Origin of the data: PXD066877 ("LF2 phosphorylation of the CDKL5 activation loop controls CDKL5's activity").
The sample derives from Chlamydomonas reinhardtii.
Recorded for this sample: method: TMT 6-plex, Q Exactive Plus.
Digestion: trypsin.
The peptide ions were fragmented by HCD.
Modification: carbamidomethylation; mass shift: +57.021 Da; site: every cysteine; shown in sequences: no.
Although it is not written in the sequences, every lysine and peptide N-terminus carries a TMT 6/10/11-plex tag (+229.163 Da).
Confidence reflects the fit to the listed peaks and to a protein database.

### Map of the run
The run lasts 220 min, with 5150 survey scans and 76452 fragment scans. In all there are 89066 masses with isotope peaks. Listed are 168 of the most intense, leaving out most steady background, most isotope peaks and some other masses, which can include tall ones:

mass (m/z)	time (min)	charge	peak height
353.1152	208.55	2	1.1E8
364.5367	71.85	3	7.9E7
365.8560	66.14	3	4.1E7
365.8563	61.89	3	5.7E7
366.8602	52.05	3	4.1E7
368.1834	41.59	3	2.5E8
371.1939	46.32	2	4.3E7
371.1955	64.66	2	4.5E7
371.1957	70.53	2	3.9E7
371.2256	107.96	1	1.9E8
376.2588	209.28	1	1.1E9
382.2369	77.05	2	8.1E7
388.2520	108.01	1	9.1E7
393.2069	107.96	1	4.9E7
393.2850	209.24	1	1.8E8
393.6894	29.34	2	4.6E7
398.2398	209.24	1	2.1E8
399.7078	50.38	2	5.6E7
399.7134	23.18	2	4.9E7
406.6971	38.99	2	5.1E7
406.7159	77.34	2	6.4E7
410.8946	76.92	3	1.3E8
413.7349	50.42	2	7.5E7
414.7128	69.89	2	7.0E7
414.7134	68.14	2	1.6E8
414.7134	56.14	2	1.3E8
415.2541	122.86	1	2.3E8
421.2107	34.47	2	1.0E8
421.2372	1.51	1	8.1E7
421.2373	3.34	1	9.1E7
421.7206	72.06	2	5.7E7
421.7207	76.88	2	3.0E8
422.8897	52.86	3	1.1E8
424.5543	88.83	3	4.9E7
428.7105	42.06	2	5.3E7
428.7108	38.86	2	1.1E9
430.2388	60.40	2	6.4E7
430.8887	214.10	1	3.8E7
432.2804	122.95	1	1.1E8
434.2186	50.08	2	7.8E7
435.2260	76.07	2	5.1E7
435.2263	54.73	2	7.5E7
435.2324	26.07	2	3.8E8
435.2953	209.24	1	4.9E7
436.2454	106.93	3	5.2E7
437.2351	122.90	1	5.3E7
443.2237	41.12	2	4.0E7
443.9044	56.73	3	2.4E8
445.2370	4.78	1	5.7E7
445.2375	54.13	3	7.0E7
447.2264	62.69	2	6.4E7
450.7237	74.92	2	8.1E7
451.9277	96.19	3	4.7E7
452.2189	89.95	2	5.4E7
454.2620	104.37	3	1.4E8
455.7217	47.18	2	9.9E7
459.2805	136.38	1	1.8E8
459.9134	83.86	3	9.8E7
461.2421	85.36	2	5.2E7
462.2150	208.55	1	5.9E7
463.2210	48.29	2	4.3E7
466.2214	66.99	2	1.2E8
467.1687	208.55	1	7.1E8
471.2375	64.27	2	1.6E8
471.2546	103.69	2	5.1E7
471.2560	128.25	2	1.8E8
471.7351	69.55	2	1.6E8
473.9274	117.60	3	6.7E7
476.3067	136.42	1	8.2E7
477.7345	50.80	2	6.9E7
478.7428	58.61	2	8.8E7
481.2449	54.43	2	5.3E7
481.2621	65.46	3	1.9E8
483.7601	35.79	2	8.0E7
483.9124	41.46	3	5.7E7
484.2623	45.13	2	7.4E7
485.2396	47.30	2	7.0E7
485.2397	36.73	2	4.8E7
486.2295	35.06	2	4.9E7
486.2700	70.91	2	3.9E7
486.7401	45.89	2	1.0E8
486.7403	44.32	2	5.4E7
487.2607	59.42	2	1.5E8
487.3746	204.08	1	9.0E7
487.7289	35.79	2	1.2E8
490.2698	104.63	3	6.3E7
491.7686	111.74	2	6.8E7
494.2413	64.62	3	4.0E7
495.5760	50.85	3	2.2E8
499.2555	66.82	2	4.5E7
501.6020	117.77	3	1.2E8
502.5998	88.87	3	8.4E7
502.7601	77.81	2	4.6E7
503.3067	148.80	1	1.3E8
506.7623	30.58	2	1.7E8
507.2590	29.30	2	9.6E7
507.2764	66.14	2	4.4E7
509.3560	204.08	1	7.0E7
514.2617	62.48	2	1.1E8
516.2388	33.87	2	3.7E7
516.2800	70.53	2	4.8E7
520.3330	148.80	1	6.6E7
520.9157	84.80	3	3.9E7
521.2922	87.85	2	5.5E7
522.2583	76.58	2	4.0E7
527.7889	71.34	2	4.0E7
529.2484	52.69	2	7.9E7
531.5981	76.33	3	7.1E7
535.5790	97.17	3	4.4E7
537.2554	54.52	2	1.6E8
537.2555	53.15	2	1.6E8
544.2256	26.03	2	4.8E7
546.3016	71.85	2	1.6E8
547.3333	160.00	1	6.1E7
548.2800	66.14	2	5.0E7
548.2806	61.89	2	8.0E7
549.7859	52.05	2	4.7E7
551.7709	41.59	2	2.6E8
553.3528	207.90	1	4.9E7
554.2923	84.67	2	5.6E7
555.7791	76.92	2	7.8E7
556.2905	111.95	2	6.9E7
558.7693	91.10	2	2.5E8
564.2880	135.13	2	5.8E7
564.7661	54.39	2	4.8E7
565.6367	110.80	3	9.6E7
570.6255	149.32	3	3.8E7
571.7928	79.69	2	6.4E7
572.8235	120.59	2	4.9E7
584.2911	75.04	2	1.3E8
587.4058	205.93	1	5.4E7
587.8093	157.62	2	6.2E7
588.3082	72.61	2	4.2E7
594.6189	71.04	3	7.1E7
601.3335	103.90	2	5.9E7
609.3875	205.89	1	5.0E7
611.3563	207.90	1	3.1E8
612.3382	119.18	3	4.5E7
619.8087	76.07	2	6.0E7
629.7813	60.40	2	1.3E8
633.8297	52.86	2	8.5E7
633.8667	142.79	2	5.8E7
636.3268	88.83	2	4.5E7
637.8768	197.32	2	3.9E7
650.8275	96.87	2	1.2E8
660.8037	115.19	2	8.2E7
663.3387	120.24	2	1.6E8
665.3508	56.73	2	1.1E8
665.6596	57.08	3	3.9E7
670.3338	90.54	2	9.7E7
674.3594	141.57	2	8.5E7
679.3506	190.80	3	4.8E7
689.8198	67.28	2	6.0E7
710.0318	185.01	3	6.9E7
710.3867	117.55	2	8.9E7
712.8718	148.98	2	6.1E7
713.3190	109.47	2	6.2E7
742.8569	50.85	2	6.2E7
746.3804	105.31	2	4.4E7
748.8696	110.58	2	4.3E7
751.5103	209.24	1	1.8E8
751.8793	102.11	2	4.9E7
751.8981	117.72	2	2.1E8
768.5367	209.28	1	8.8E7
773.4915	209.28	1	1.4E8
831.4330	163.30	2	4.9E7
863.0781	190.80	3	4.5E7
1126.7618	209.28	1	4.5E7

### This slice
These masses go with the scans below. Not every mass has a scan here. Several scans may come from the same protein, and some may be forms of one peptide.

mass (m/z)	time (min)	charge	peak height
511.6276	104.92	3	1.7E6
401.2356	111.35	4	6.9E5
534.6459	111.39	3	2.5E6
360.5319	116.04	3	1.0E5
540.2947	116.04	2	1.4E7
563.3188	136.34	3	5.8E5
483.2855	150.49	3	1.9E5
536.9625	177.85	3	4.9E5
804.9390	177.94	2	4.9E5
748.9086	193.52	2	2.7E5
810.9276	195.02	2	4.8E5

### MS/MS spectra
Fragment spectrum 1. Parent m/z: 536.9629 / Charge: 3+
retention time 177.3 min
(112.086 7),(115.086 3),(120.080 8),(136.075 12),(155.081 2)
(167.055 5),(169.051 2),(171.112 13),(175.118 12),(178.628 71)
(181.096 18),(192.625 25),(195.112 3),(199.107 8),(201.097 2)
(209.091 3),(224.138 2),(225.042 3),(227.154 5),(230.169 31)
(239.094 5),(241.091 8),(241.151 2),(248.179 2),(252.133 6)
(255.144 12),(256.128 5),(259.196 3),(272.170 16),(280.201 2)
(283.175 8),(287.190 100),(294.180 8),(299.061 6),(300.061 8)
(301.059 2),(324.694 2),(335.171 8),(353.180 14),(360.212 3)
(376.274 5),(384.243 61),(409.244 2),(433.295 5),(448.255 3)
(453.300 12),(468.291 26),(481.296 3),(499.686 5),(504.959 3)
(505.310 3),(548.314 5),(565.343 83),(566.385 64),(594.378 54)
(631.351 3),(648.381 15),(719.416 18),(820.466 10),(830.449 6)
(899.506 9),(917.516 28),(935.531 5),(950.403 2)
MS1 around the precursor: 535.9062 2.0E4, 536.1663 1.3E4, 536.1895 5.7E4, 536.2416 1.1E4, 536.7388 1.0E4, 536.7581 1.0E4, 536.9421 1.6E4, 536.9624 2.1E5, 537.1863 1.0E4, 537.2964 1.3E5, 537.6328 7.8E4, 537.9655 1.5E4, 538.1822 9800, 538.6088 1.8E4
Sequence: GPPLPTAT(+79.97)PPVPR (0.99)
Assignments: 112.09 imm. R-17 | 171.11 int(PT-28) | 175.12 y(1) | 181.10 int(PT-18) | 195.11 int(PP) | 199.11 int(PT) | 230.17 intact tag | 255.14 y(2)-17 | 259.20 a(1) | 272.17 y(2) | 283.18 y(5)(2+) | 287.19 b(1) | 294.18 int(PPV) | 324.69 y(6)-98(2+) | 360.21 y(7)-98(2+) | 384.24 b(2) | 409.24 int(PLPT) | 453.30 a(3) | 468.29 y(4) | 481.30 b(3) | 548.31 y(5)-17 | 565.34 y(5) | 566.39 a(4) | 594.38 b(4) | 648.38 y(6)-98 | 719.42 y(7)-98 | 820.47 y(8)-98 | 917.52 y(9)-98

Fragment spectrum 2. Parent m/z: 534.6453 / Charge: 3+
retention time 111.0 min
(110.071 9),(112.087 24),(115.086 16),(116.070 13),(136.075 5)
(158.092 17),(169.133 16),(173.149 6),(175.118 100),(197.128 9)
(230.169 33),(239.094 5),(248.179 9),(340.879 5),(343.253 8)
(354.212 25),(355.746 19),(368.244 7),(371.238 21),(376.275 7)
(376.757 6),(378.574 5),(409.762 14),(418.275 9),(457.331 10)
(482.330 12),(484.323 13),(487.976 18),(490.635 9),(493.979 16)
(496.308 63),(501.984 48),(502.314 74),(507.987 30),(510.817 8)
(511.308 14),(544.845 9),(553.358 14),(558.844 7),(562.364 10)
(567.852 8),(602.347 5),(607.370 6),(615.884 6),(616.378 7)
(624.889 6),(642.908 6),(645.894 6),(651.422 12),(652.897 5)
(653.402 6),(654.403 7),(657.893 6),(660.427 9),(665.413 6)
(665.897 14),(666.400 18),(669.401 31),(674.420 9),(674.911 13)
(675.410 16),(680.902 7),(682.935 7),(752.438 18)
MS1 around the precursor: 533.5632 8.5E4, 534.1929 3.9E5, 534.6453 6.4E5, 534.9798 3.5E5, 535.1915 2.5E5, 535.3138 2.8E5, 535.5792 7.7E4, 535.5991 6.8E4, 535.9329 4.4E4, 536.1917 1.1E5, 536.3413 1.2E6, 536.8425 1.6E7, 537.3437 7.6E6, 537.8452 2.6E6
Sequence: LRPRT(+79.97)GQLPVR (0.99)
Assignments: 112.09 imm. R-17 | 158.09 y(1)-17 | 175.12 y(1) | 230.17 intact tag | 343.25 b(1) | 354.21 y(3)-17 | 368.24 b(4)-17(2+) | 371.24 y(3) | 376.76 b(4)(2+) | 418.28 b(5)-98(2+) | 482.33 b(2)-17 | 484.32 y(4) | 501.98 precursor-98(3+) | 502.31 precursor-98(3+) M+1 | 510.82 b(7)-98(2+) | 615.88 b(9)-98(2+) | 665.41 b(10)-98(2+) | 669.40 y(6) | 752.44 y(7)-98

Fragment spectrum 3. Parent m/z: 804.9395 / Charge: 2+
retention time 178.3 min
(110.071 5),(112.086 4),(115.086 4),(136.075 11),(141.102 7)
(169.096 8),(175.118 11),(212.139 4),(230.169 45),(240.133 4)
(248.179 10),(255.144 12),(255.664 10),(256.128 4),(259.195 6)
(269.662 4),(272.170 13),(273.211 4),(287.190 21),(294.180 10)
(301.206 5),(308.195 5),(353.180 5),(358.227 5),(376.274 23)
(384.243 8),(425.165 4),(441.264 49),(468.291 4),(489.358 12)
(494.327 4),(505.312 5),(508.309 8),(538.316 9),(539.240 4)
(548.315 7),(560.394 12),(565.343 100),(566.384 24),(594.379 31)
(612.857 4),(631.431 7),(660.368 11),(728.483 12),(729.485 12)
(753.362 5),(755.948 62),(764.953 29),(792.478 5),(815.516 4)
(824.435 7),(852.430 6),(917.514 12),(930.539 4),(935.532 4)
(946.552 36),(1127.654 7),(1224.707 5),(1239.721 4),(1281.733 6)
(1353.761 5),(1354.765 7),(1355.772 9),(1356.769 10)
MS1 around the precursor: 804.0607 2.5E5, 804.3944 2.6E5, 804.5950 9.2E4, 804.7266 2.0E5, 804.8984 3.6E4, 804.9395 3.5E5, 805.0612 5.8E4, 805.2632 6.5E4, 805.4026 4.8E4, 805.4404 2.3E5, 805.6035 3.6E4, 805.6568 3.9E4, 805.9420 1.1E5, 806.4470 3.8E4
Same neutral mass as scan 1, in a different charge state. The peaks in common include scan 1's b(1), b(2), b(4), y(1), y(2), y(4) and y(5).
Sequence: GPPLPTAT(+79.97)PPVPR (0.98)
Assignments: 112.09 imm. R-17 | 175.12 y(1) | 230.17 intact tag | 255.14 y(2)-17 | 259.20 a(1) | 272.17 y(2) | 287.19 b(1) | 294.18 int(PPV) | 308.20 int(PPL) | 384.24 b(2) | 468.29 y(4) | 548.32 y(5)-17 | 565.34 y(5) | 566.38 a(4) | 594.38 b(4) | 612.86 y(12)-98(2+) | 755.95 precursor-98(2+) | 792.48 b(6) | 917.51 y(9)-98 | 946.55 b(8)-98 | 1127.65 y(11)-98 | 1224.71 y(12)-98 | 1239.72 b(11)-98

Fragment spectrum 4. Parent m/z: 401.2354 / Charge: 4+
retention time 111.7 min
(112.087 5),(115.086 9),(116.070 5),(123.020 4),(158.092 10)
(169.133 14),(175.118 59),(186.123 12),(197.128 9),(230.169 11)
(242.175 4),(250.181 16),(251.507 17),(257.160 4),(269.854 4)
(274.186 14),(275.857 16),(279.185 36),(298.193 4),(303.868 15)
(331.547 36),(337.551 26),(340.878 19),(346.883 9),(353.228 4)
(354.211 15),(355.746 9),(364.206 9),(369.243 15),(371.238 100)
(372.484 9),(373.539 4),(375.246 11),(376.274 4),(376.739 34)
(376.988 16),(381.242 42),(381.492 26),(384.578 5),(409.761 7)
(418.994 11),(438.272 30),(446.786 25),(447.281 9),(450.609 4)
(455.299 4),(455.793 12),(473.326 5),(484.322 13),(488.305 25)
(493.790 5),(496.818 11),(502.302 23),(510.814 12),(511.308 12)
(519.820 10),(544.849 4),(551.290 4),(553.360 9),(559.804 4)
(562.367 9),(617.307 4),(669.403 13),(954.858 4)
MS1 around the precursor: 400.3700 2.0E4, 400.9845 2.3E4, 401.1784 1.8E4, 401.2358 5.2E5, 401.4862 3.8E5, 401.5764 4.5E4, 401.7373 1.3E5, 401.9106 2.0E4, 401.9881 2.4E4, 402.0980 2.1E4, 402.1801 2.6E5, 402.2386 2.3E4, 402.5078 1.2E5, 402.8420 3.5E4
Same neutral mass as scan 2, at another charge. Shared peaks include that scan's y(1), y(3), y(4) and y(6).
Sequence: LRPRT(+79.97)GQLPVR (0.99)
Assignments: 112.09 imm. R-17 | 158.09 y(1)-17 | 175.12 y(1) | 186.12 y(3)(2+) | 230.17 intact tag | 250.18 b(2)(2+) | 251.51 b(4)(3+) | 257.16 y(2)-17 | 274.19 y(2) | 353.23 y(3)-18 | 354.21 y(3)-17 | 371.24 y(3) | 373.54 b(7)(3+) | 376.74 precursor-98(4+) | 376.99 precursor-98(4+) M+1 | 438.27 int(QLPV) | 446.79 b(6)-98(2+) | 484.32 y(4) | 510.81 b(7)-98(2+) | 551.29 b(7)-17(2+) | 559.80 b(7)(2+) | 669.40 y(6)

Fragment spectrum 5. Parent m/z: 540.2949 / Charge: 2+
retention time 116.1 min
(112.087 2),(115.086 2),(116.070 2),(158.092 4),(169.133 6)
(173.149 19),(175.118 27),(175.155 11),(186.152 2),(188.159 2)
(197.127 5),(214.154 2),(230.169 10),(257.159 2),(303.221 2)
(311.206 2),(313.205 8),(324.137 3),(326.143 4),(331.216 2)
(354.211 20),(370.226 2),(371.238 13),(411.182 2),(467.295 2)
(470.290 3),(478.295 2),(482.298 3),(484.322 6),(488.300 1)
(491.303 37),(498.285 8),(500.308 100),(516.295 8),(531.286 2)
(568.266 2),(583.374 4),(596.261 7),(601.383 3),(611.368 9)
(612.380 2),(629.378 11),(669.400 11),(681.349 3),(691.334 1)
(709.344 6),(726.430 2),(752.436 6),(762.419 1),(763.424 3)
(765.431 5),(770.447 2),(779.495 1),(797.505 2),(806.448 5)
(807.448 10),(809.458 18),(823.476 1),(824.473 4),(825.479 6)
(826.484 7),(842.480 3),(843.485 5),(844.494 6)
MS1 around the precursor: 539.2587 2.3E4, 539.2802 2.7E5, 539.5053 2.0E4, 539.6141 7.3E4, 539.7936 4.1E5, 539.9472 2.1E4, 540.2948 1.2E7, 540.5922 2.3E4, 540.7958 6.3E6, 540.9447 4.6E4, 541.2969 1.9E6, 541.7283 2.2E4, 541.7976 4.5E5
Against scan 4, the neutral mass is about 522.34 Da lighter. The peaks in common include that scan's y(1), y(3), y(4) and y(6).
Sequence: T(+79.97)GQLPVR (0.99)
Assignments: 112.09 imm. R-17 | 158.09 y(1)-17 | 175.12 y(1) | 230.17 intact tag | 257.16 y(2)-17 | 354.21 y(3)-17 | 370.23 b(2)-98 | 371.24 y(3) | 411.18 b(1) | 467.30 y(4)-17 | 484.32 y(4) | 491.30 precursor-98(2+) | 498.29 b(3)-98 | 531.29 precursor-18(2+) | 568.27 a(3) | 596.26 b(3) | 611.37 b(4)-98 | 612.38 y(5) | 669.40 y(6) | 681.35 a(4) | 691.33 b(4)-18 | 709.34 b(4)

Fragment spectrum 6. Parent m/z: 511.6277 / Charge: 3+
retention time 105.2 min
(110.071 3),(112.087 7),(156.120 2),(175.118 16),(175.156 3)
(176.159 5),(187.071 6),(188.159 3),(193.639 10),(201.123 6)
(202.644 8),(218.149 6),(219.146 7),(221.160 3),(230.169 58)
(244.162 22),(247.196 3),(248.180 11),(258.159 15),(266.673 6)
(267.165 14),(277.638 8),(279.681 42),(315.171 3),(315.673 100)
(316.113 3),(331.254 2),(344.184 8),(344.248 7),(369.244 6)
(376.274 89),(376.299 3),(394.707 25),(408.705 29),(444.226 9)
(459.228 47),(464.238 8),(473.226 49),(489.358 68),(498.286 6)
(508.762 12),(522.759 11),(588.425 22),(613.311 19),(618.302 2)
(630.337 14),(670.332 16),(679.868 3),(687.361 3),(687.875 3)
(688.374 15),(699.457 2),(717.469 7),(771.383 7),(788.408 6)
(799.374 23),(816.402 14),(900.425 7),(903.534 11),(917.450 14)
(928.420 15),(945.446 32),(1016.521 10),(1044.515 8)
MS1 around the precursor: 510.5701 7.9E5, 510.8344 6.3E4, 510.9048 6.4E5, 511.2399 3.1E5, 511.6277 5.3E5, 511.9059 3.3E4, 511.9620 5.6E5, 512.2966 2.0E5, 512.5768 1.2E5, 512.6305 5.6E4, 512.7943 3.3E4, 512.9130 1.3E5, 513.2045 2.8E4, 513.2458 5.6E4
Sequence: REDGEEVIK (0.99)
Assignments: 112.09 imm. R-17 | 187.07 int(GE) | 193.64 b(1)(2+) | 230.17 intact tag | 258.16 b(2)(2+) | 315.67 b(3)(2+) | 316.11 int(GEE) | 344.18 b(4)(2+) | 376.27 y(1) | 408.71 b(5)(2+) | 473.23 b(6)(2+) | 489.36 y(2) | 498.29 b(2)-17 | 522.76 b(7)(2+) | 588.43 y(3) | 613.31 b(3)-17 | 630.34 b(3) | 670.33 b(4)-17 | 687.36 b(4) | 699.46 y(4)-18 | 717.47 y(4) | 788.41 a(5) | 799.37 b(5)-17 | 816.40 b(5) | 903.53 y(6) | 917.45 a(6) | 928.42 b(6)-17 | 945.45 b(6) | 1016.52 a(7) | 1044.52 b(7)

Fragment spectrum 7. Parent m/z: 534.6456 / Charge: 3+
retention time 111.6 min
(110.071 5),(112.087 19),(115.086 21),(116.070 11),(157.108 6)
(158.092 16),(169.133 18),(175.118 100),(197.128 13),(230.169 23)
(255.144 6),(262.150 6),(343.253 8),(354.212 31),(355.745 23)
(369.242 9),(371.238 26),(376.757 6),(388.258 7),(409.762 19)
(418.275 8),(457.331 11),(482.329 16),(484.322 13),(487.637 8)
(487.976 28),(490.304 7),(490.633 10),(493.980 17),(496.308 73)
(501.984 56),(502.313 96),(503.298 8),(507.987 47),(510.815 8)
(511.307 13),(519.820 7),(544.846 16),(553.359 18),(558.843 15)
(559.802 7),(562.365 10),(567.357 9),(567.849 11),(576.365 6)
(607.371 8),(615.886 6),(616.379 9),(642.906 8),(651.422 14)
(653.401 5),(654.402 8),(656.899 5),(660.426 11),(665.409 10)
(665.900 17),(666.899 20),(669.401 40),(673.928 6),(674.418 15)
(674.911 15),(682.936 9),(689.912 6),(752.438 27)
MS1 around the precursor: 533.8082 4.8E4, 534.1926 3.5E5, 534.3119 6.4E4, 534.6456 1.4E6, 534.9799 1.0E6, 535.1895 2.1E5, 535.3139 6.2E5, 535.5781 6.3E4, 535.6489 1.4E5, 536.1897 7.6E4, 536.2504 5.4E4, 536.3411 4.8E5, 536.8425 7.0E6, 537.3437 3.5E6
Same precursor as scan 2. Recurring here: scan 2's b(1), b(4)(2+), y(1), y(3), y(4) and y(6).
Sequence: LRPRT(+79.97)GQLPVR (0.99)
Assignments: 112.09 imm. R-17 | 157.11 y(1)-18 | 158.09 y(1)-17 | 175.12 y(1) | 230.17 intact tag | 343.25 b(1) | 354.21 y(3)-17 | 371.24 y(3) | 376.76 b(4)(2+) | 418.28 b(5)-98(2+) | 482.33 b(2)-17 | 484.32 y(4) | 501.98 precursor-98(3+) | 503.30 y(9)-98(2+) | 510.82 b(7)-98(2+) | 559.80 b(7)(2+) | 567.36 b(8)-98(2+) | 615.89 b(9)-98(2+) | 669.40 y(6) | 752.44 y(7)-98

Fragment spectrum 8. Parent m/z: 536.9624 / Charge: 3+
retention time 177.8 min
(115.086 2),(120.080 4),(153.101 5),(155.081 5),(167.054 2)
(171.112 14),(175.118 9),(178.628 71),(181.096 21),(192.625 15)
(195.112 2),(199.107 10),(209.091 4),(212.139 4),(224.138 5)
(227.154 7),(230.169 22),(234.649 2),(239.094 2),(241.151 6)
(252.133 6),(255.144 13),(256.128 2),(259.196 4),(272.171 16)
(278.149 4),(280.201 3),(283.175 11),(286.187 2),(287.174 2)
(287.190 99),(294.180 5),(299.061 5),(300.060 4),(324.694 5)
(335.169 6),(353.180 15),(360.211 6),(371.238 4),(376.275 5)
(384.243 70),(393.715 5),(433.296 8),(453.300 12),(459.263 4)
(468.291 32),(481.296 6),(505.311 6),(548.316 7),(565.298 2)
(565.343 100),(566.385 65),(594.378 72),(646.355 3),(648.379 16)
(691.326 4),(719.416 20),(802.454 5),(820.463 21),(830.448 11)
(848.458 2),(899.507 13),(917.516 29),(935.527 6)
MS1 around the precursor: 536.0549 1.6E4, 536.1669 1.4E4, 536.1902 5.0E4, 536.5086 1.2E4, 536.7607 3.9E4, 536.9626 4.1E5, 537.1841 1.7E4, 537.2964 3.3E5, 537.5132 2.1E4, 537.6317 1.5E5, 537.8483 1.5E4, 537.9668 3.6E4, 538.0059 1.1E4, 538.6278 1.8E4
The same neutral mass as scan 3, in a different charge state and at about the same time. Shared peaks include that scan's b(1), b(2), b(4), y(1), y(2), y(4) and y(5).
Sequence: GPPLPTAT(+79.97)PPVPR (0.99)
Assignments: 171.11 int(PT-28) | 175.12 y(1) | 181.10 int(PT-18) | 195.11 int(PP) | 199.11 int(PT) | 230.17 intact tag | 234.65 y(4)(2+) | 255.14 y(2)-17 | 259.20 a(1) | 272.17 y(2) | 283.18 y(5)(2+) | 287.19 b(1) | 294.18 int(PPV) | 324.69 y(6)-98(2+) | 360.21 y(7)-98(2+) | 371.24 y(3) | 384.24 b(2) | 453.30 a(3) | 459.26 y(9)-98(2+) | 468.29 y(4) | 481.30 b(3) | 548.32 y(5)-17 | 565.34 y(5) | 566.39 a(4) | 594.38 b(4) | 648.38 y(6)-98 | 719.42 y(7)-98 | 820.46 y(8)-98 | 917.52 y(9)-98

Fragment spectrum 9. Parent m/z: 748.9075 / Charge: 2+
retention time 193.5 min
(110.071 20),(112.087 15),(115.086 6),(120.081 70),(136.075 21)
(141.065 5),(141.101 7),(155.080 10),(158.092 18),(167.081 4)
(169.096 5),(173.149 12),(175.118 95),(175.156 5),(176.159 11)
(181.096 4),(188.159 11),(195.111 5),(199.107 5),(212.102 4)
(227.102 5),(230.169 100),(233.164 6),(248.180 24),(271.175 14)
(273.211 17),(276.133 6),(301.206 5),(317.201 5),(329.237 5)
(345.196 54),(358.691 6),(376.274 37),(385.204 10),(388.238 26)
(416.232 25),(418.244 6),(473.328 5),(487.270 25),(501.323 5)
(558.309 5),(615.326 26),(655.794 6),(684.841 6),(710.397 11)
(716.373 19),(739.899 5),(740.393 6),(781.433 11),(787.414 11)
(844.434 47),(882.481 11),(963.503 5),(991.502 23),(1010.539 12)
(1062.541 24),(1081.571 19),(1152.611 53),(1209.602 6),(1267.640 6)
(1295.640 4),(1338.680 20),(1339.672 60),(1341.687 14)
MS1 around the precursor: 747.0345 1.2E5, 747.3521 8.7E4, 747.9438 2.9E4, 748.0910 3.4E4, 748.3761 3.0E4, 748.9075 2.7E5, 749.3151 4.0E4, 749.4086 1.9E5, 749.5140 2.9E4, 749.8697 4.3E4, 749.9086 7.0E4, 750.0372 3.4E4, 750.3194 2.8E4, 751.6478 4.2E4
Sequence: DAAQTAGFAFLR (0.99)
Assignments: 112.09 imm. R-17 | 120.08 imm. F | 158.09 y(1)-17 | 175.12 y(1) | 230.17 intact tag | 271.18 y(2)-17 | 276.13 int(AGF) | 317.20 a(1) | 345.20 b(1) | 388.24 a(2) | 416.23 b(2) | 418.24 y(3)-17 | 487.27 b(3) | 615.33 b(4) | 710.40 y(6) | 716.37 b(5) | 739.90 precursor-18(2+) | 740.39 precursor-17(2+) | 781.43 y(7) | 787.41 b(6) | 844.43 b(7) | 882.48 y(8) | 963.50 a(8) | 991.50 b(8) | 1010.54 y(9) | 1062.54 b(9) | 1081.57 y(10) | 1152.61 y(11) | 1209.60 b(10)

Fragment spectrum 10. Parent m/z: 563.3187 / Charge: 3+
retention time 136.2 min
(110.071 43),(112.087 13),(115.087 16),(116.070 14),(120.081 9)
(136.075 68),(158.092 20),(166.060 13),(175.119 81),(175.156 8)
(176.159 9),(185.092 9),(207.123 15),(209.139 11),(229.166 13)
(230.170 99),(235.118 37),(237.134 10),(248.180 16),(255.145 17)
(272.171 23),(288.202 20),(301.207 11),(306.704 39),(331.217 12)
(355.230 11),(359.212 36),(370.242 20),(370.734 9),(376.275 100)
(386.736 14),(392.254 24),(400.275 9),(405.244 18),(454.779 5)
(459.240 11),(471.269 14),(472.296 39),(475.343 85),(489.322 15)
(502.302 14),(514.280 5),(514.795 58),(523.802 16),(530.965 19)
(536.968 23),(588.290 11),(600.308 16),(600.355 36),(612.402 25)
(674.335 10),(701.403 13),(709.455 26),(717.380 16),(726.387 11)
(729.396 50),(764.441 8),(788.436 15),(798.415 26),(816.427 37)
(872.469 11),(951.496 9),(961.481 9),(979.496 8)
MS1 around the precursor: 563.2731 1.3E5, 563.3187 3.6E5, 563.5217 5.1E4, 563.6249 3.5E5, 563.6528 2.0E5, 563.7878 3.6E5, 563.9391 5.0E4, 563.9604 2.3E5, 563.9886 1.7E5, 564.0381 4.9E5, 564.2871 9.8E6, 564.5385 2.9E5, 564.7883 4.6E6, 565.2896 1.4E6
Sequence: ELQESYPHVK (0.99)
Assignments: 110.07 imm. H | 136.08 imm. Y | 207.12 int(PH-28) | 209.14 int(HV-28) | 230.17 intact tag | 235.12 int(PH) | 237.13 int(HV) | 306.70 y(3)(2+) | 331.22 a(1) | 355.23 y(4)(2+) | 359.21 b(1) | 376.28 y(1) | 471.27 y(6)-18(2+) | 472.30 b(2) | 475.34 y(2) | 600.36 b(3) | 612.40 y(3) | 701.40 a(4) | 709.46 y(4) | 729.40 b(4) | 788.44 a(5) | 798.42 b(5)-18 | 816.43 b(5) | 951.50 a(6) | 961.48 b(6)-18 | 979.50 b(6)

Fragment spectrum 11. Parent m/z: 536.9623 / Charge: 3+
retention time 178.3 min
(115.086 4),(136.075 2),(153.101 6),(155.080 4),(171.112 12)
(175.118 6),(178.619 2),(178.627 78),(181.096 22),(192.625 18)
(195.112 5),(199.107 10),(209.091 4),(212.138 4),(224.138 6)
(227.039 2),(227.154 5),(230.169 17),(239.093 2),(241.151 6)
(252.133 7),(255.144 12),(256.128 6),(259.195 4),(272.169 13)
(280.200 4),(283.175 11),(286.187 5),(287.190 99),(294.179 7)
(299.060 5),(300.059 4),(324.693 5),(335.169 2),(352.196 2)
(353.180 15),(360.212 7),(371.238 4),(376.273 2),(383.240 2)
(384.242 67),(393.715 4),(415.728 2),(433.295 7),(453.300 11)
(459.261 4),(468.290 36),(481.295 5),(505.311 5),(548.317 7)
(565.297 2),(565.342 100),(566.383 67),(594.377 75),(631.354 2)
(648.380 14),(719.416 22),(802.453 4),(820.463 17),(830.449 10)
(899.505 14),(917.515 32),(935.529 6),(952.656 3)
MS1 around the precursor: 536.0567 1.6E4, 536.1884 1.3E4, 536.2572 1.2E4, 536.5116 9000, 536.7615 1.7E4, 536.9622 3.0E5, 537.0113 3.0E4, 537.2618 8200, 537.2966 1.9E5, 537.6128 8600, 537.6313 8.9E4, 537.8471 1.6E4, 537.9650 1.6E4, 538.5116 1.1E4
Same precursor as scan 8. Recurring here: scan 8's b(3), b(4), y(1), y(2), y(3), y(4), y(5) and y(5)(2+).
Sequence: GPPLPTAT(+79.97)PPVPR (0.99)
Assignments: 171.11 int(PT-28) | 175.12 y(1) | 181.10 int(PT-18) | 195.11 int(PP) | 199.11 int(PT) | 230.17 intact tag | 255.14 y(2)-17 | 259.20 a(1) | 272.17 y(2) | 283.18 y(5)(2+) | 287.19 b(1) | 294.18 int(PPV) | 324.69 y(6)-98(2+) | 360.21 y(7)-98(2+) | 371.24 y(3) | 384.24 b(2) | 453.30 a(3) | 459.26 y(9)-98(2+) | 468.29 y(4) | 481.30 b(3) | 548.32 y(5)-17 | 565.34 y(5) | 566.38 a(4) | 594.38 b(4) | 648.38 y(6)-98 | 719.42 y(7)-98 | 820.46 y(8)-98 | 917.52 y(9)-98

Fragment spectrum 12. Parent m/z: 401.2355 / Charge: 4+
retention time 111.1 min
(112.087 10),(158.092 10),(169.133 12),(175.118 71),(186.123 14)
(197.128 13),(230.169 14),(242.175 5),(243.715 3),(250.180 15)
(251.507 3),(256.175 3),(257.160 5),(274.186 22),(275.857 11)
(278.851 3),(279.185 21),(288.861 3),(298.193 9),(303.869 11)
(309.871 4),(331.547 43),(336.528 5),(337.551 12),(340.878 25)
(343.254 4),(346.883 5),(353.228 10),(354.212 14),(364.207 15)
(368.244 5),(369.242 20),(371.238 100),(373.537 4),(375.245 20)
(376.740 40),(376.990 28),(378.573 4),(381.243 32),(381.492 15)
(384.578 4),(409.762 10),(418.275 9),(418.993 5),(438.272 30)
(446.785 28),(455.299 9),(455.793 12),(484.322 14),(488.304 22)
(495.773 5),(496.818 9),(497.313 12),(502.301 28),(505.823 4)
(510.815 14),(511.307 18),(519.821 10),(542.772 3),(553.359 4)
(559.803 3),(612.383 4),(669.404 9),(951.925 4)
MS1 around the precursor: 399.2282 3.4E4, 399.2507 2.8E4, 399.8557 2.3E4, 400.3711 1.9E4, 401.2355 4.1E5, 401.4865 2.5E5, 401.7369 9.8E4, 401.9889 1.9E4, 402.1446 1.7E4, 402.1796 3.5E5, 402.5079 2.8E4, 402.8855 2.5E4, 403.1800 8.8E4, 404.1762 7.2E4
The same precursor as scan 4. Shared peaks include that scan's b(7)(2+), b(7)(3+), y(1), y(2), y(3), y(3)(2+), y(4) and y(6).
Sequence: LRPRT(+79.97)GQLPVR (0.99)
Assignments: 112.09 imm. R-17 | 158.09 y(1)-17 | 169.13 int(PV-28) | 175.12 y(1) | 186.12 y(3)(2+) | 197.13 int(PV) | 230.17 intact tag | 250.18 b(2)(2+) | 251.51 b(4)(3+) | 256.18 y(2)-18 | 257.16 y(2)-17 | 274.19 y(2) | 343.25 b(1) | 353.23 y(3)-18 | 354.21 y(3)-17 | 368.24 b(4)-17(2+) | 371.24 y(3) | 373.54 b(7)(3+) | 376.74 precursor-98(4+) | 376.99 precursor-98(4+) M+1 | 418.28 b(5)-98(2+) | 438.27 int(QLPV) | 446.79 b(6)-98(2+) | 484.32 y(4) | 495.77 b(6)(2+) | 510.82 b(7)-98(2+) | 559.80 b(7)(2+) | 612.38 y(5) | 669.40 y(6)

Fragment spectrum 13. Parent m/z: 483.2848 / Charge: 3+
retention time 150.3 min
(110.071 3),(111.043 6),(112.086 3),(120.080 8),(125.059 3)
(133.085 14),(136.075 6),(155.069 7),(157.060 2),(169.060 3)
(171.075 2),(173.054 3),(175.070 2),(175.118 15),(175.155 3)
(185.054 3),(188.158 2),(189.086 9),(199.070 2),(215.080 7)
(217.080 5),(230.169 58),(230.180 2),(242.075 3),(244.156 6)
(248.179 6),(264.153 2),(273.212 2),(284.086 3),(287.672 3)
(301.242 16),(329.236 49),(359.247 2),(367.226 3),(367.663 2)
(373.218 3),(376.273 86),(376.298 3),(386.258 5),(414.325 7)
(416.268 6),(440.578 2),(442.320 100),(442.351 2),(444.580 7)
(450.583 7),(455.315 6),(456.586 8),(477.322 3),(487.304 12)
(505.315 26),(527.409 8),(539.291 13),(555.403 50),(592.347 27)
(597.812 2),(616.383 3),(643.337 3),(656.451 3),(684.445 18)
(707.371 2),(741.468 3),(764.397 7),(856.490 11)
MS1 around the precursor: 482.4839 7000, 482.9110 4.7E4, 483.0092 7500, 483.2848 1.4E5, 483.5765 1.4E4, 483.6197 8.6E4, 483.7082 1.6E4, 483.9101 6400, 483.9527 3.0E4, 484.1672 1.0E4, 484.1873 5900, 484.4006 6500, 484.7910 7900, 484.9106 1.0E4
Sequence: VLIEGDSEK (0.99)
Assignments: 173.05 int(GD) | 189.09 int(SE-28) | 199.07 int(SE-18) | 217.08 int(SE) | 230.17 intact tag | 244.16 y(2)-18(2+) | 287.67 y(3)-18(2+) | 301.24 a(1) | 329.24 b(1) | 359.25 y(1)-17 | 376.27 y(1) | 414.33 a(2) | 442.32 b(2) | 487.30 y(2)-18 | 505.32 y(2) | 527.41 a(3) | 555.40 b(3) | 592.35 y(3) | 656.45 a(4) | 684.45 b(4) | 707.37 y(4) | 741.47 b(5) | 764.40 y(5) | 856.49 b(6)

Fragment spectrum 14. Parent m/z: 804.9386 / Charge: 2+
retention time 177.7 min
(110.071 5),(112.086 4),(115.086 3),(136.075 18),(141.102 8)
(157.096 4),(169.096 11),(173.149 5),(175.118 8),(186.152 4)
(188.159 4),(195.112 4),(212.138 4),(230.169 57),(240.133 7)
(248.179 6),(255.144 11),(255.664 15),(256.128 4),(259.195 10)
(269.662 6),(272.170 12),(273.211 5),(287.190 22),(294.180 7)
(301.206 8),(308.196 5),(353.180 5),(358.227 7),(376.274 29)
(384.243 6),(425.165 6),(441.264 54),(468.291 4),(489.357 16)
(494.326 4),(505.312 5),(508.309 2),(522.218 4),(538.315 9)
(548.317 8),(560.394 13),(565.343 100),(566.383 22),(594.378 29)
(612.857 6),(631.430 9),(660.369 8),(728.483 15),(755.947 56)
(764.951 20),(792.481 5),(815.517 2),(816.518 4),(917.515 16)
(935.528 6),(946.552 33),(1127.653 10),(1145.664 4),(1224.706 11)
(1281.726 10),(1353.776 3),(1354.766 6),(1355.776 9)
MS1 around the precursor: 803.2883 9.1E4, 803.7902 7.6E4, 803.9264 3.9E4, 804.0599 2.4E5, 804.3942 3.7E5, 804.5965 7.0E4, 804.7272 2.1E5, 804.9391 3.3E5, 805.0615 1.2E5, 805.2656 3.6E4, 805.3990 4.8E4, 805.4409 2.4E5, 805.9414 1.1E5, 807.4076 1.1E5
Same precursor as scan 3. The peaks in common include that scan's b(1), b(2), b(4), b(6), y(1), y(2), y(4) and y(5).
Sequence: GPPLPTAT(+79.97)PPVPR (0.95)
Assignments: 112.09 imm. R-17 | 175.12 y(1) | 195.11 int(PP) | 230.17 intact tag | 255.14 y(2)-17 | 259.20 a(1) | 272.17 y(2) | 287.19 b(1) | 294.18 int(PPV) | 308.20 int(PPL) | 384.24 b(2) | 468.29 y(4) | 548.32 y(5)-17 | 565.34 y(5) | 566.38 a(4) | 594.38 b(4) | 612.86 y(12)-98(2+) | 755.95 precursor-98(2+) | 792.48 b(6) | 917.52 y(9)-98 | 946.55 b(8)-98 | 1127.65 y(11)-98 | 1224.71 y(12)-98

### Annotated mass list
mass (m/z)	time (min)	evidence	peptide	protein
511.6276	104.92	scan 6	REDGEEVIK	Uncharacterized protein (A8JG73)
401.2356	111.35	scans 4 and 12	LRPRT(+79.97)GQLPVR	Dynein axonemal heavy chain 7 (A0A2K3DSC5)
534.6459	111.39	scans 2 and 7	LRPRT(+79.97)GQLPVR	Dynein axonemal heavy chain 7 (A0A2K3DSC5)
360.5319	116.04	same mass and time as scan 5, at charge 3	T(+79.97)GQLPVR	Dynein axonemal heavy chain 7 (A0A2K3DSC5)
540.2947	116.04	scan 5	T(+79.97)GQLPVR	Dynein axonemal heavy chain 7 (A0A2K3DSC5)
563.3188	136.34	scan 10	ELQESYPHVK	Uncharacterized protein (A8JG73)
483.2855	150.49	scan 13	VLIEGDSEK	Uncharacterized protein (A8JG73)
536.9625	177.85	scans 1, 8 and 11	GPPLPTAT(+79.97)PPVPR	Dynein axonemal heavy chain 7 (A0A2K3DSC5)
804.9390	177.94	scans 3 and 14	GPPLPTAT(+79.97)PPVPR	Dynein axonemal heavy chain 7 (A0A2K3DSC5)
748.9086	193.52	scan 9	DAAQTAGFAFLR	Uncharacterized protein (A8JG73)
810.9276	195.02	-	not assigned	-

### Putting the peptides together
- Scans 1, 2, 3, 4, 5, 7, 8, 11, 12 and 14: 3 peptides of Dynein axonemal heavy chain 7 (CHLRE_05g244250v5, A0A2K3DSC5). These scans cover residues 121-133 and 201-211 of its 4309 residues.
- Scans 6, 9, 10 and 13: 4 peptides of Uncharacterized protein (CHLRE_05g233050v5, A8JG73). These scans cover residues 90-99, 118-135 and 144-155 of its 180 residues.